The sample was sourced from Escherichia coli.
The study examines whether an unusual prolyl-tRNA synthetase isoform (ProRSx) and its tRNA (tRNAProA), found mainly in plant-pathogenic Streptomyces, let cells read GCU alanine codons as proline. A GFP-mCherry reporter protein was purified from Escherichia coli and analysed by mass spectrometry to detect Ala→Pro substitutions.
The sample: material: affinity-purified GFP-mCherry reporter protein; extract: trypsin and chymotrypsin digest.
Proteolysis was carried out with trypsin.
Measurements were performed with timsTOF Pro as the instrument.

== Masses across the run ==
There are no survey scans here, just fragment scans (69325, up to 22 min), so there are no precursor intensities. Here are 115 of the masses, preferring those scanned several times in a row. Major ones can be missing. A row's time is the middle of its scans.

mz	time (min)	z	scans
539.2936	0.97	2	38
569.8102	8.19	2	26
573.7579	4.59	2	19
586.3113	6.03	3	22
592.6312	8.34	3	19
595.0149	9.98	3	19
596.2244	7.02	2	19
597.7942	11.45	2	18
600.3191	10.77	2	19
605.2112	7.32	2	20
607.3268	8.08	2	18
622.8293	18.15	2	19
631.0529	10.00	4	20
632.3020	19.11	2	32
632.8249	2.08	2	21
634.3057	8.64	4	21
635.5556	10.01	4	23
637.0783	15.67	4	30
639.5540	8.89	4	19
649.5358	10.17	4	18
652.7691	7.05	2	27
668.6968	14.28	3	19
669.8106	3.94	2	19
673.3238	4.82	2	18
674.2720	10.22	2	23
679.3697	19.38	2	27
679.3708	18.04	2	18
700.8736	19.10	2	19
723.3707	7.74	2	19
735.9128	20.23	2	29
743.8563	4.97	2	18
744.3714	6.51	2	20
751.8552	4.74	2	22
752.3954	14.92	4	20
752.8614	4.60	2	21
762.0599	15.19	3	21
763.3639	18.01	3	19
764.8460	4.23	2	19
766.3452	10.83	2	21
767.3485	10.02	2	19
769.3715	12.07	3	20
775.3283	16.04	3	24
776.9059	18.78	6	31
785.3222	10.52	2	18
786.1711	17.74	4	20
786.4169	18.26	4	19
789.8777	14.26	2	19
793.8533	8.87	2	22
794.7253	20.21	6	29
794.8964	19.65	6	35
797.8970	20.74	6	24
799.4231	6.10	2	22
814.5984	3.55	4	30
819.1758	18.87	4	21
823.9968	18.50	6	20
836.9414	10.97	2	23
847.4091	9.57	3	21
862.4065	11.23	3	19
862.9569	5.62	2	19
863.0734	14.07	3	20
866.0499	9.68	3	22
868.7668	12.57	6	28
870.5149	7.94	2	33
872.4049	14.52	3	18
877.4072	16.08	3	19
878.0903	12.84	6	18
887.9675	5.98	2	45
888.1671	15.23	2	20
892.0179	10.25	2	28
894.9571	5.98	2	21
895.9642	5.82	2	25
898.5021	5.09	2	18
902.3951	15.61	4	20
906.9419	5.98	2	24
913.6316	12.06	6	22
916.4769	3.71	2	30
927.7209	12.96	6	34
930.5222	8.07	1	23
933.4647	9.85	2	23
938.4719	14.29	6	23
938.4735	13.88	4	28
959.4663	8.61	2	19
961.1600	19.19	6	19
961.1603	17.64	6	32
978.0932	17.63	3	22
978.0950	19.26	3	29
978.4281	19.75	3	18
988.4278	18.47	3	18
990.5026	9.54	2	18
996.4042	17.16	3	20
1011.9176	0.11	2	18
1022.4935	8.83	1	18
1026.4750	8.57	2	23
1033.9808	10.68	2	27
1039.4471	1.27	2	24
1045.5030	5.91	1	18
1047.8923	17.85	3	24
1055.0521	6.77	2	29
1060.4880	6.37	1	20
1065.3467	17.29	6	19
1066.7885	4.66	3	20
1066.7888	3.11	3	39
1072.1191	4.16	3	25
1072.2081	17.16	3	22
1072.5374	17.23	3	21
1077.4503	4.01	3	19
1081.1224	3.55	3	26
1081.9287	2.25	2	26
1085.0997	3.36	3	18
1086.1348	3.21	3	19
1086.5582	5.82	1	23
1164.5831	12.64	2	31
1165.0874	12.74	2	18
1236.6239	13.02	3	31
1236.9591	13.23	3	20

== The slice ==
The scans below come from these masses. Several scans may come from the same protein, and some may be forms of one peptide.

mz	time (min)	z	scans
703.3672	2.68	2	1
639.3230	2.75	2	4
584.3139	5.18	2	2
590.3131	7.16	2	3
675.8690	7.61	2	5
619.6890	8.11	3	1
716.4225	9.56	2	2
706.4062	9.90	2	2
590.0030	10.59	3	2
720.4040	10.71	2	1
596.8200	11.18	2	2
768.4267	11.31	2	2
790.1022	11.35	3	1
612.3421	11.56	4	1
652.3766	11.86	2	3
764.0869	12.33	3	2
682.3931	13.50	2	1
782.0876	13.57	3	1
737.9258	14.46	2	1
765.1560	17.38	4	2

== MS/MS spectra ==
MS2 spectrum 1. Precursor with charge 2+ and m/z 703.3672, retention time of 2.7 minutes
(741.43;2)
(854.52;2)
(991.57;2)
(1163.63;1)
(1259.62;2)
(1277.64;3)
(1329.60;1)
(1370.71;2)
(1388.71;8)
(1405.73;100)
Proposed peptide: NQGDHLLHSTRK (confidence 90%)
From: Chaperone protein DnaK (dnaK, P0A6Z0)
Peak assignments:
y6 741.43
y7 +L 854.52
y8 +H 991.57
y10 +GD 1163.63
b11 1259.62
precursor 1405.73

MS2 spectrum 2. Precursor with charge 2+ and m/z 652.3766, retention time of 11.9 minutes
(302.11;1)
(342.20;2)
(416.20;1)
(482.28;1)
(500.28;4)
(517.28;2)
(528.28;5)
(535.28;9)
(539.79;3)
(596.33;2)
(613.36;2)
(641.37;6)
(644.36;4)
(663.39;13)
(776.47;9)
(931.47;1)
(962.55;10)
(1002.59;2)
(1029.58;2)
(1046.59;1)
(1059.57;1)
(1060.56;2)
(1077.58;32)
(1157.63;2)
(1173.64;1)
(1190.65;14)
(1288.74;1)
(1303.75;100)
Proposed peptide: ILDWIKPYQK (confidence 99%)
From: Acetyl-coenzyme A synthetase (acs, Q8X5T5)
Peak assignments:
y4 535.28
y5 +K 663.39
y6 +I 776.47
y7 +W 962.55
y8 +D 1077.58
y9 +L 1190.65
b3 +ILD 342.20
b4 +W 528.28
b5 +I 641.37
b8 +KPY 1029.58
b9 +Q 1157.63
y4-H2O 517.28
y8-H2O 1059.57
y8-NH3 1060.56
y9-NH3 1173.64
precursor 1303.75
internal DW 302.11

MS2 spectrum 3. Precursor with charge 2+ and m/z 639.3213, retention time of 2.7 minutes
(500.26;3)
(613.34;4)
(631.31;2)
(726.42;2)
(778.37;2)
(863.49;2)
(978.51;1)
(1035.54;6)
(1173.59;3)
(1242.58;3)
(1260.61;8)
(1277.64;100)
Against scan 1, this peptide measures about 128.09 Da lighter. Moved by the same mass: that scan's y6 to 613.34 (y5 here), y7 to 726.42 (y6 here), y8 to 863.49 (y7 here), y10 to 1035.54 (y9 here).
Proposed peptide: NQGDHLLHSTR (confidence 90%)
From: Chaperone protein DnaK (dnaK, P0A6Z0)
Peak assignments:
y4 500.26
y5 +L 613.34
y6 +L 726.42
y7 +H 863.49
y8 +D 978.51
y9 +G 1035.54
b7 778.37
precursor 1277.64

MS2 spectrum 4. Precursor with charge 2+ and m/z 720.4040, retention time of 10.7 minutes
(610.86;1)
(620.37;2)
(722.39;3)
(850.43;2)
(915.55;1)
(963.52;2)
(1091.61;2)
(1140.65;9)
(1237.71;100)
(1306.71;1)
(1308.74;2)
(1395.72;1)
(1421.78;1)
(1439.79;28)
Proposed peptide: MAPPQIS[Formyl]AEVLKK (confidence 30%) or MAPPQISAEVLK[Formyl]K (confidence 5%)
The peaks do not settle the modification site.
From: Chaperone protein DnaK (dnaK, P0A6Z0), if the peptide is right
Peak assignments, assuming the first:
y8 915.55
y10 +PQ 1140.65
y11 +P 1237.71
y12 +A 1308.74
y11-NH3²⁺ 610.86
precursor 1439.79

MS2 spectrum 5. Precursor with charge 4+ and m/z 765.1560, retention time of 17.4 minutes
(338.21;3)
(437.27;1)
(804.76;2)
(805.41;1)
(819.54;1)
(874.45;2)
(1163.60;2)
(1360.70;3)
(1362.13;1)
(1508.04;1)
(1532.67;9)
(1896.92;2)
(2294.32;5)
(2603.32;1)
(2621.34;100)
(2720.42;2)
Proposed peptide: [Gln->pyro-Glu]-QLIVPLADSLKPGTYTVDWHVVSVDGHK (confidence 60%)
From: Protein YobA (yobA, P0AA57), if the peptide is right
Peak assignments:
y10 1163.60
y17 1896.92
y24 2621.34
y24³⁺ 874.45
y25 +V 2720.42
y25²⁺ 1360.70
b3 +[Gln->pyro-Glu]-QLI 338.21
y24-H2O 2603.32

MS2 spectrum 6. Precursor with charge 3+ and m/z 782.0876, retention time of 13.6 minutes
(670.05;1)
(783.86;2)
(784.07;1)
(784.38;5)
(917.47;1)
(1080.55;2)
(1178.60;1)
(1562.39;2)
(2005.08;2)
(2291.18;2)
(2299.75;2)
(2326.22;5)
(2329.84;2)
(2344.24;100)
Proposed peptide: [Carbamyl]-RIINEPTAAALAYGLDKGTGNR (confidence 30%)
From: Chaperone protein DnaK (dnaK, P0A6Z0), if the peptide is right
Peak assignments:
y9 917.47
y10 +Y 1080.55
precursor 2344.24

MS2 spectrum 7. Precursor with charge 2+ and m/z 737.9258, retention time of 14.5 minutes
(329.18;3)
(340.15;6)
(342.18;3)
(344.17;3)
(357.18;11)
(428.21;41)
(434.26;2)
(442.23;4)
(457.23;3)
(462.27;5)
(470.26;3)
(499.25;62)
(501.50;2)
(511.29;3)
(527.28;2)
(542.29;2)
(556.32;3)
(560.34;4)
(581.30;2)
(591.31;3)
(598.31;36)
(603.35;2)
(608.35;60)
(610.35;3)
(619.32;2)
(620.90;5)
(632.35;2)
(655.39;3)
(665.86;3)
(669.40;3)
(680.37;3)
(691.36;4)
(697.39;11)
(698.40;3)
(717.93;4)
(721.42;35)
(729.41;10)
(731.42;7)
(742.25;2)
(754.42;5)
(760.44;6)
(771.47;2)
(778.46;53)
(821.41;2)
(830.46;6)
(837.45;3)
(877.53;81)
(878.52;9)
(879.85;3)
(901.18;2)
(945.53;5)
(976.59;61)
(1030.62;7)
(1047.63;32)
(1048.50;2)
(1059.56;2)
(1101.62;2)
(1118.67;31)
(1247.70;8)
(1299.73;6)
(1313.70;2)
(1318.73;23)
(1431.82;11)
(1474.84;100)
Proposed peptide: [Carbamyl]-IAEAAVVGIPHNIK (confidence 85%)
From: Acetyl-coenzyme A synthetase (acs, Q8X5T5)
Peak assignments:
y4 511.29
y5 +P 608.35
y7 +GI 778.46
y8 +V 877.53
y9 +V 976.59
y10 +A 1047.63
y11 +A 1118.67
y12 +E 1247.70
y13 +A 1318.73
b3 +[Carbamyl]-IAE 357.18
b4 +A 428.21
b5 +A 499.25
b6 +V 598.31
b7 +V 697.39
b8 +G 754.42
b11 +IPH 1101.62
y10-NH3 1030.62
a3 329.18
precursor-NH3²⁺ 729.41
precursor 1474.84

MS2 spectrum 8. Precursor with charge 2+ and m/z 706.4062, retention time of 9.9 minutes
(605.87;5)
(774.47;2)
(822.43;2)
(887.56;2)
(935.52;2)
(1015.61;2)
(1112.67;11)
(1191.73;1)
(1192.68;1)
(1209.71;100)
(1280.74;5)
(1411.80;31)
Proposed peptide: MAPPQISAEVLKK (confidence 99%)
From: Chaperone protein DnaK (dnaK, P0A6Z0)
Peak assignments:
y7 774.47
y8 +I 887.56
y9 +Q 1015.61
y10 +P 1112.67
y11 +P 1209.71
y12 +A 1280.74
y11-H2O 1191.73
y11-NH3 1192.68

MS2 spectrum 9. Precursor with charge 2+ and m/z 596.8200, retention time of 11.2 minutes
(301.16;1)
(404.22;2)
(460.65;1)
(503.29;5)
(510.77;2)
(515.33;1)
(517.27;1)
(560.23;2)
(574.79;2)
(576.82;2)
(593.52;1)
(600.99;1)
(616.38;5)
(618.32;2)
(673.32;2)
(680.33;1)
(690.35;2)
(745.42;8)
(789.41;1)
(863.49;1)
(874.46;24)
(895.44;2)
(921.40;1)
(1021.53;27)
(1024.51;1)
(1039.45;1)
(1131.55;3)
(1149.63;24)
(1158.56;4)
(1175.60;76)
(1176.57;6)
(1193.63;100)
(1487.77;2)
Proposed peptide: [Carbamyl]-KFEELVQTR (confidence 60%) or K[Carbamyl]FEELVQTR (confidence 30%)
The peaks do not settle the modification site.
From: Chaperone protein DnaK (dnaK, P0A6Z0)
Peak assignments, assuming the first:
y3 +QTR 404.22
y4 +V 503.29
y5 +L 616.38
y6 +E 745.42
y7 +E 874.46
y8 +F 1021.53
b5 690.35
b6 +V 789.41
b2-H2O 301.16
b4-NH3 560.23
b5-NH3 673.32

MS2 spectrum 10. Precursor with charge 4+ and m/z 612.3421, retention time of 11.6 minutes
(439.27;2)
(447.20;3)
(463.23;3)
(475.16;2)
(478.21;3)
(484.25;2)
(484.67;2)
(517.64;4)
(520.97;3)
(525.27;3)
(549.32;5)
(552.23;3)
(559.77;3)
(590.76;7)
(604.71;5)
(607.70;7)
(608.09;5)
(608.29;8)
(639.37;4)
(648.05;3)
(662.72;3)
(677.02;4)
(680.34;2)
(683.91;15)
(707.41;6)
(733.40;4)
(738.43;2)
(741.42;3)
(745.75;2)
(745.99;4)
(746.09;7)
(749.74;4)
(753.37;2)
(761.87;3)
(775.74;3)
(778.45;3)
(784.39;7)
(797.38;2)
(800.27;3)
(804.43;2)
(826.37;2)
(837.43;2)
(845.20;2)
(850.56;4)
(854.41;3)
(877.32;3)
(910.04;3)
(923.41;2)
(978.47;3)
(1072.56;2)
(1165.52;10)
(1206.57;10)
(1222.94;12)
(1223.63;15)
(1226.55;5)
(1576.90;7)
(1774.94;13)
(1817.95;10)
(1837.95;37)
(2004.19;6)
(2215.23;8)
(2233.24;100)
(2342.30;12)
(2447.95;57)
Proposed peptide: NVDDALKNPNVTSVEHVVVLKR (confidence 90%)
From: Acetyl-coenzyme A synthetase (acs, Q8X5T5)
Peak assignments:
y7 850.56
y14 1576.90
y16²⁺ +KN 910.04
y20 2233.24
b9²⁺ 484.25
b20²⁺ 1072.56
y20-H2O 2215.23
precursor-NH3⁴⁺ 608.09

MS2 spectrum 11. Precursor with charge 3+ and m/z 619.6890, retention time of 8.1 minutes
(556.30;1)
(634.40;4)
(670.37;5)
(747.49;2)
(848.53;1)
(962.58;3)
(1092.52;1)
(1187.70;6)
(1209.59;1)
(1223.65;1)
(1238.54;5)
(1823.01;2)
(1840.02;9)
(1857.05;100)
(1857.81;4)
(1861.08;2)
Proposed peptide: RQAVTNPQNTLFAIKR (confidence 90%)
From: Chaperone protein DnaK (dnaK, P0A6Z0)
Peak assignments:
y5 634.40
y6 +L 747.49
y7 +T 848.53
y8 +N 962.58
y10 +PQ 1187.70
b6 670.37
b11 1223.65
precursor 1857.05

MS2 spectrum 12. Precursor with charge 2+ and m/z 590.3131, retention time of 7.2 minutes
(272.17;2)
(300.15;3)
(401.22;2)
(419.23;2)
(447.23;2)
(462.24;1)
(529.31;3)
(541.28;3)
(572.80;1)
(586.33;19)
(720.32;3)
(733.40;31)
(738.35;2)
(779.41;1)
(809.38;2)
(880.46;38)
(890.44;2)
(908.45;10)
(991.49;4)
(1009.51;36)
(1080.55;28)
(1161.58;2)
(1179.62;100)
Proposed peptide: VAEFFGKEPR (confidence 99%)
From: Chaperone protein DnaK (dnaK, P0A6Z0)
Peak assignments:
y3 +EPR 401.22
y4 +K 529.31
y5 +G 586.33
y6 +F 733.40
y7 +F 880.46
y8 +E 1009.51
y9 +A 1080.55
b3 +VAE 300.15
b4 +F 447.23
b7 +FGK 779.41
b8 +E 908.45
y8-H2O 991.49
b8-H2O 890.44
a4 419.23
precursor 1179.62
internal FGKE 462.24

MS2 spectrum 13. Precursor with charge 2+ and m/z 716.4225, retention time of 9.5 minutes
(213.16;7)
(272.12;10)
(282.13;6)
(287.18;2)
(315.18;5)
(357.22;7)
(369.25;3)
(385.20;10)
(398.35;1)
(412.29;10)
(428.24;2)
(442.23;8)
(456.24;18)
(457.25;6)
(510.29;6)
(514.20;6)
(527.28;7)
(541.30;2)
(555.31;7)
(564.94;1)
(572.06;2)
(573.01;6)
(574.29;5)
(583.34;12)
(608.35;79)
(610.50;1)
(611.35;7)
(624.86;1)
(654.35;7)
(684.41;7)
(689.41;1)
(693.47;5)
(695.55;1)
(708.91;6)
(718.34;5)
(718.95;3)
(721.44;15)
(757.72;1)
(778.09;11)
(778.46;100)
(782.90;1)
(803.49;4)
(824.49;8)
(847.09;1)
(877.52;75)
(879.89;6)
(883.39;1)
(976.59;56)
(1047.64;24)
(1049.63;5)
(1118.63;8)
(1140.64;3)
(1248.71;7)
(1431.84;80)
Against scan 7, the neutral mass is about 43.01 Da lighter. The peaks in common include that scan's y5, y7, y8, y9 and y10. Moved by the same mass: scan 7's b4 to 385.20, b5 to 456.24, b6 to 555.31.
Proposed peptide: IAEAAVVGIPHNIK (confidence 90%)
From: Acetyl-coenzyme A synthetase (acs, Q8X5T5)
Peak assignments:
y5 608.35
y6 +I 721.44
y7 +G 778.46
y8 +V 877.52
y9 +V 976.59
y10 +A 1047.64
b4 385.20
b5 +A 456.24
b6 +V 555.31
b9 +VGI 824.49
y3-NH3 357.22
internal AEA 272.12
internal VVGI 369.25

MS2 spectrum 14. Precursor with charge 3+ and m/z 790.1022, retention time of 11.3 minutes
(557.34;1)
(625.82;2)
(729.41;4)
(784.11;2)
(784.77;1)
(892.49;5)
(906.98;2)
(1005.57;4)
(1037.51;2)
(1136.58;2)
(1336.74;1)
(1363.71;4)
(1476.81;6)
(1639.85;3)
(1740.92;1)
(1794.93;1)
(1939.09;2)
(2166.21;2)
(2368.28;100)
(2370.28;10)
Proposed peptide: MAQVVDKHQVNILYTAPTAIR (confidence 99%)
From: Acetyl-coenzyme A synthetase (acs, Q8X5T5)
Peak assignments:
y5 557.34
y7 +TA 729.41
y8 +Y 892.49
y9 +L 1005.57
y17 1939.09
y19 +QV 2166.21
b9 1037.51
b10 +V 1136.58
b11²⁺ +N 625.82
b12 +I 1363.71
b13 +L 1476.81
b14 +Y 1639.85
b15 +T 1740.92
b16-NH3 1794.93
precursor-H2O³⁺ 784.11
precursor 2368.28

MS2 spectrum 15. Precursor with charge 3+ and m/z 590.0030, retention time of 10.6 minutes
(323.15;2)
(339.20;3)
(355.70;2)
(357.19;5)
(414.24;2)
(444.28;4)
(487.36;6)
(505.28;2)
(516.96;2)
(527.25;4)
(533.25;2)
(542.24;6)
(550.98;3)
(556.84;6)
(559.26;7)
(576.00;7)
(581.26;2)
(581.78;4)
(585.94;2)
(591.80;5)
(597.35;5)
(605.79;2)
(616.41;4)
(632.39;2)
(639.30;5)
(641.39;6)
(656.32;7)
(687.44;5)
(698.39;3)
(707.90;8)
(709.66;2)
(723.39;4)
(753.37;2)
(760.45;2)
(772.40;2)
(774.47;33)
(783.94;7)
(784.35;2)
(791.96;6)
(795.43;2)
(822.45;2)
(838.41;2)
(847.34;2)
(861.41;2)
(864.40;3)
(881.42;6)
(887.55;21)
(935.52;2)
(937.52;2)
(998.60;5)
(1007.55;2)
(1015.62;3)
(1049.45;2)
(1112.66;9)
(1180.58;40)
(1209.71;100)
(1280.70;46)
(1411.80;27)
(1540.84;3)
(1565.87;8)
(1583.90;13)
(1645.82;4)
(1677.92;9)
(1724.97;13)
Compared with scan 8, this peptide measures about 356.19 Da heavier. Recurring here: scan 8's y7, y8, y9, y10 and y11.
Proposed peptide: [Carbamyl]-GQKMAPPQISAEVLKK (confidence 80%) or GQK[Carbamyl]MAPPQISAEVLKK (confidence 10%)
The peaks do not settle the modification site.
From: Chaperone protein DnaK (dnaK, P0A6Z0)
Peak assignments, assuming the first:
y4 487.36
y5 +E 616.41
y6 +A 687.44
y7 +S 774.47
y8 +I 887.55
y8²⁺ 444.28
y9 +Q 1015.62
y10 +P 1112.66
y10²⁺ 556.84
y11 +P 1209.71
y13 +MA 1411.80
b3 +[Carbamyl]-GQK 357.19
b5 +MA 559.26
b6 +P 656.32
b7 +P 753.37
b8 +Q 881.42
y9-NH3 998.60
b5-NH3 542.24
b6-NH3 639.30
b8-NH3 864.40
internal PQI 339.20

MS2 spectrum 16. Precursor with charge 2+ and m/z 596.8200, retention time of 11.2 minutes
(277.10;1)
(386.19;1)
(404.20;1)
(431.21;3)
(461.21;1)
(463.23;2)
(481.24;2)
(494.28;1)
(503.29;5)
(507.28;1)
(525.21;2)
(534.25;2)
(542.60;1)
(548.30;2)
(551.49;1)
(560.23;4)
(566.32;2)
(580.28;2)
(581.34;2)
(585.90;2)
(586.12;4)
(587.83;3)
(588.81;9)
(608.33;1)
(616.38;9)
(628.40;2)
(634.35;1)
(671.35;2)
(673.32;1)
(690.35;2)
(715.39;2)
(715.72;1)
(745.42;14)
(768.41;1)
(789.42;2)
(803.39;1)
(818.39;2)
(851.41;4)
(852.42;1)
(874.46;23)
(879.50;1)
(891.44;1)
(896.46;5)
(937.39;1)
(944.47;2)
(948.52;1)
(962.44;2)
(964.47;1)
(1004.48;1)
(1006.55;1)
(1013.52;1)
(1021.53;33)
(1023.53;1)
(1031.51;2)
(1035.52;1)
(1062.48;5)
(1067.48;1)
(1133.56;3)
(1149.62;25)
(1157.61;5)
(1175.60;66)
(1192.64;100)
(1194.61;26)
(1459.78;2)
Proposed peptide: K[Carbamyl]FEELVQTR (confidence 85%)
From: Chaperone protein DnaK (dnaK, P0A6Z0)
Peak assignments:
y4 503.29
y5 +L 616.38
y6 +E 745.42
y7 +E 874.46
y8 +F 1021.53
b5 690.35
b6 +V 789.42
b4-NH3 560.23
b5-NH3 673.32
precursor 1192.64

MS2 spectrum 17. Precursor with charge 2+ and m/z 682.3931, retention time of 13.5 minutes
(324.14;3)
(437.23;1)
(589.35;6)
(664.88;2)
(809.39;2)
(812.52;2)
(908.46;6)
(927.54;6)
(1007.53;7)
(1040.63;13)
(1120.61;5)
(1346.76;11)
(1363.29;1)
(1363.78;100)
Proposed peptide: WHLDSGLVVIPK (confidence 99%)
From: Methylglyoxal reductase DkgA (dkgA, Q46857)
Peak assignments:
y8 812.52
y9 +D 927.54
y10 +L 1040.63
y11²⁺ +H 589.35
b2 +WH 324.14
b3 +L 437.23
b7 809.39
b8 +V 908.46
b9 +V 1007.53
b10 +I 1120.61
precursor 1363.78

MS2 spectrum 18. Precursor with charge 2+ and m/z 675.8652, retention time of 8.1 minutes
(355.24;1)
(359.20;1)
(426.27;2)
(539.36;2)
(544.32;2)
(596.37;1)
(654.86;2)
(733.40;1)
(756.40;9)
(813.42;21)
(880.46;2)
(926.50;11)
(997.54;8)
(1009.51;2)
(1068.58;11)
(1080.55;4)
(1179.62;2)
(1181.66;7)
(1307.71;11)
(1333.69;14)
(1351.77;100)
Proposed peptide: K[Carbamyl]VAEFFGKEPR (confidence 35%) or [Carbamyl]-KVAEFFGKEPR (confidence 5%)
The peaks do not settle the modification site.
From: Chaperone protein DnaK (dnaK, P0A6Z0), if the peptide is right
Peak assignments, assuming the first:
y6 733.40
y7 +F 880.46
y8 +E 1009.51
y9 +A 1080.55
y10 +V 1179.62

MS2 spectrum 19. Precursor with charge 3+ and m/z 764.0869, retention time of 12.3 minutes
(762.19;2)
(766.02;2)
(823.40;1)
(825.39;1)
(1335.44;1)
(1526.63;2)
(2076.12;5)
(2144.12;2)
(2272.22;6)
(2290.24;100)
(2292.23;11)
Proposed peptide: NVDDALKNPNVTSVEHVVVLK (confidence 60%)
From: Acetyl-coenzyme A synthetase (acs, Q8X5T5), if the peptide is right
Peak assignments:
b20 2144.12
precursor 2290.24

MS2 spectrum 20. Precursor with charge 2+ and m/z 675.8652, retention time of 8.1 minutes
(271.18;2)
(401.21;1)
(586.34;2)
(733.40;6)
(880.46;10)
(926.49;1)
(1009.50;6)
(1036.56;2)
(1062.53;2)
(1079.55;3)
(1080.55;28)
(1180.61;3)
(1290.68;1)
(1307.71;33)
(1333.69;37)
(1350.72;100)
Against scan 12, the neutral mass is about 171.10 Da heavier. The peaks in common include scan 12's y3, y5, y6, y7, y8 and y9. Moved by the same mass: scan 12's b8 to 1079.55 (b9 here).
Proposed peptide: K[Carbamyl]VAEFFGKEPR (confidence 70%) or [Carbamyl]-KVAEFFGKEPR (confidence 15%)
The peaks do not settle the modification site.
From: Chaperone protein DnaK (dnaK, P0A6Z0)
Peak assignments, assuming the first:
y3 +EPR 401.21
y5 +GK 586.34
y6 +F 733.40
y7 +F 880.46
y8 +E 1009.50
y9 +A 1080.55
b2 +K[Carbamyl]V 271.18
b9 1079.55
b9-NH3 1062.53
precursor 1350.72

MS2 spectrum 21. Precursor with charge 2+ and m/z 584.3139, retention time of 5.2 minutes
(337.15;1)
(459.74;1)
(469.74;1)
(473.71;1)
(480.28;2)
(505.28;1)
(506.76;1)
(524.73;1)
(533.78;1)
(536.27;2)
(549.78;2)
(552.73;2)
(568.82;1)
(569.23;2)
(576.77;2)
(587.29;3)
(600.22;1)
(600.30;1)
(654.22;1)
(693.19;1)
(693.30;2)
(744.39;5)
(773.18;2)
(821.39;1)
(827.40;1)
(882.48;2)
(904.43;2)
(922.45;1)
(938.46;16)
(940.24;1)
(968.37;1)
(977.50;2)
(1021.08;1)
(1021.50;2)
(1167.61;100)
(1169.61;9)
Proposed peptide: TKGHYTFSVK (confidence 99%)
From: Protein YobA (yobA, P0AA57)
Peak assignments:
y4 480.28
y6 +YT 744.39
y8 +GH 938.46
y8²⁺ 469.74
y9²⁺ +K 533.78
b5 587.29
b8 +TFS 922.45
b9 +V 1021.50
b8-H2O 904.43

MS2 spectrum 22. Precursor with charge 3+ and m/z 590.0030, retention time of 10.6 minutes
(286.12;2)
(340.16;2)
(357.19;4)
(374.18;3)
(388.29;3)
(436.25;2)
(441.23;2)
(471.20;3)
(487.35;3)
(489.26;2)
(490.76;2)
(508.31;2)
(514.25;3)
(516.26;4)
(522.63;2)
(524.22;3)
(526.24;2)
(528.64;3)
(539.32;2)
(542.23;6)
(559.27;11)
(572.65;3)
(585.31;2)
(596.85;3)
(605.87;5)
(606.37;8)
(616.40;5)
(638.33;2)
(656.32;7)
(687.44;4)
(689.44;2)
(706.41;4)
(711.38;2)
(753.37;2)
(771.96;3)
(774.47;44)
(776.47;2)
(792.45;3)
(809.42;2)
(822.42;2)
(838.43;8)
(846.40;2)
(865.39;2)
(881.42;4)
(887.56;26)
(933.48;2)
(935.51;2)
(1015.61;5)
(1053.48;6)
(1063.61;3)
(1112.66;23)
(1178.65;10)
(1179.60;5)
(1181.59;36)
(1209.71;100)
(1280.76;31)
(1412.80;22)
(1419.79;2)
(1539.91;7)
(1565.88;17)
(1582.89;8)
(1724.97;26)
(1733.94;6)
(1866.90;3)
Relative to scan 8, the neutral mass is about 356.19 Da heavier. Recurring here: scan 8's y7, y8, y9, y10, y11 and y12.
Proposed peptide: [Carbamyl]-GQKMAPPQISAEVLKK (confidence 85%)
From: Chaperone protein DnaK (dnaK, P0A6Z0)
Peak assignments:
y3 +LKK 388.29
y4 +V 487.35
y5 +E 616.40
y6 +A 687.44
y7 +S 774.47
y8 +I 887.56
y9 +Q 1015.61
y9²⁺ 508.31
y10 +P 1112.66
y11 +P 1209.71
y12 +A 1280.76
y13²⁺ +M 706.41
y14 +K 1539.91
b3 +[Carbamyl]-GQK 357.19
b5 +MA 559.27
b6 +P 656.32
b7 +P 753.37
b8 +Q 881.42
y11-NH3²⁺ 596.85
b3-NH3 340.16
b4-NH3 471.20
b5-NH3 542.23

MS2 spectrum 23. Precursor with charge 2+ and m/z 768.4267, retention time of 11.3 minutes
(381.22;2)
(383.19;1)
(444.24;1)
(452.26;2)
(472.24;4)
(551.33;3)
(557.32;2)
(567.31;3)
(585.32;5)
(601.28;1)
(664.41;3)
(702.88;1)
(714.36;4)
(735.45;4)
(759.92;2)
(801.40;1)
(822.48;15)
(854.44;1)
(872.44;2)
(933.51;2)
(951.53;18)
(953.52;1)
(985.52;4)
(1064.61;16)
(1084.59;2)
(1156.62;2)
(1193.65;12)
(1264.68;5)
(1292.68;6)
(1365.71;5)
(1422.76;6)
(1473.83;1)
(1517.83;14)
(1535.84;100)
Proposed peptide: LGTAEIESALVAHPK (confidence 99%)
From: Acetyl-coenzyme A synthetase (acs, Q8X5T5)
Peak assignments:
y3 +HPK 381.22
y4 +A 452.26
y5 +V 551.33
y6 +L 664.41
y7 +A 735.45
y8 +S 822.48
y9 +E 951.53
y10 +I 1064.61
y11 +E 1193.65
y12 +A 1264.68
y13 +T 1365.71
y14 +G 1422.76
b5 472.24
b6 +I 585.32
b7 +E 714.36
b8 +S 801.40
b9 +A 872.44
b10 +L 985.52
b11 +V 1084.59
b13 +AH 1292.68
y9-H2O 933.51
y14-H2O²⁺ 702.88
b6-H2O 567.31
b9-H2O 854.44
a5 444.24
precursor-NH3²⁺ 759.92
precursor 1535.84

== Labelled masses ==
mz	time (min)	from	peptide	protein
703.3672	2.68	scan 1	NQGDHLLHSTRK	dnaK
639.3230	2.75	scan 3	NQGDHLLHSTR	dnaK
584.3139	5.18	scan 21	TKGHYTFSVK	yobA
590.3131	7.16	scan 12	VAEFFGKEPR	dnaK
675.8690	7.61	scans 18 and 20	K[Carbamyl]VAEFFGKEPR (site uncertain)	dnaK
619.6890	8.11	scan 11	RQAVTNPQNTLFAIKR	dnaK
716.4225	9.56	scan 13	IAEAAVVGIPHNIK	acs
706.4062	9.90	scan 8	MAPPQISAEVLKK	dnaK
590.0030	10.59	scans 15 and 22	[Carbamyl]-GQKMAPPQISAEVLKK	dnaK
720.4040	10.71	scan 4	MAPPQIS[Formyl]AEVLKK (only a guess)	dnaK, if the peptide is right
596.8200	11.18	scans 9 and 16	K[Carbamyl]FEELVQTR	dnaK
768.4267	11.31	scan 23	LGTAEIESALVAHPK	acs
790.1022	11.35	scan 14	MAQVVDKHQVNILYTAPTAIR	acs
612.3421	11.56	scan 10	NVDDALKNPNVTSVEHVVVLKR	acs
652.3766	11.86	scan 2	ILDWIKPYQK	acs
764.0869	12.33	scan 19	NVDDALKNPNVTSVEHVVVLK (uncertain)	acs, if the peptide is right
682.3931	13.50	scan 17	WHLDSGLVVIPK	dkgA
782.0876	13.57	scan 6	[Carbamyl]-RIINEPTAAALAYGLDKGTGNR (only a guess)	dnaK, if the peptide is right
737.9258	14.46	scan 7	[Carbamyl]-IAEAAVVGIPHNIK	acs
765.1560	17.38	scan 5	[Gln->pyro-Glu]-QLIVPLADSLKPGTYTVDWHVVSVDGHK (uncertain)	yobA, if the peptide is right

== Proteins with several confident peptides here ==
- Scans 1, 3, 8, 9, 11, 12, 15, 16, 20 and 22: 8 peptides of Chaperone protein DnaK (dnaK, P0A6Z0). These scans cover residues 56-71, 107-122, 352-362 and 528-548 of its 638 residues. Scans 4, 6 and 18 may belong here too.
- Scans 2, 7, 10, 13, 14 and 23: 5 peptides of Acetyl-coenzyme A synthetase (acs, Q8X5T5). These scans cover residues 45-54, 201-222, 342-362 and 527-555 of its 652 residues. Scan 19 may belong here too.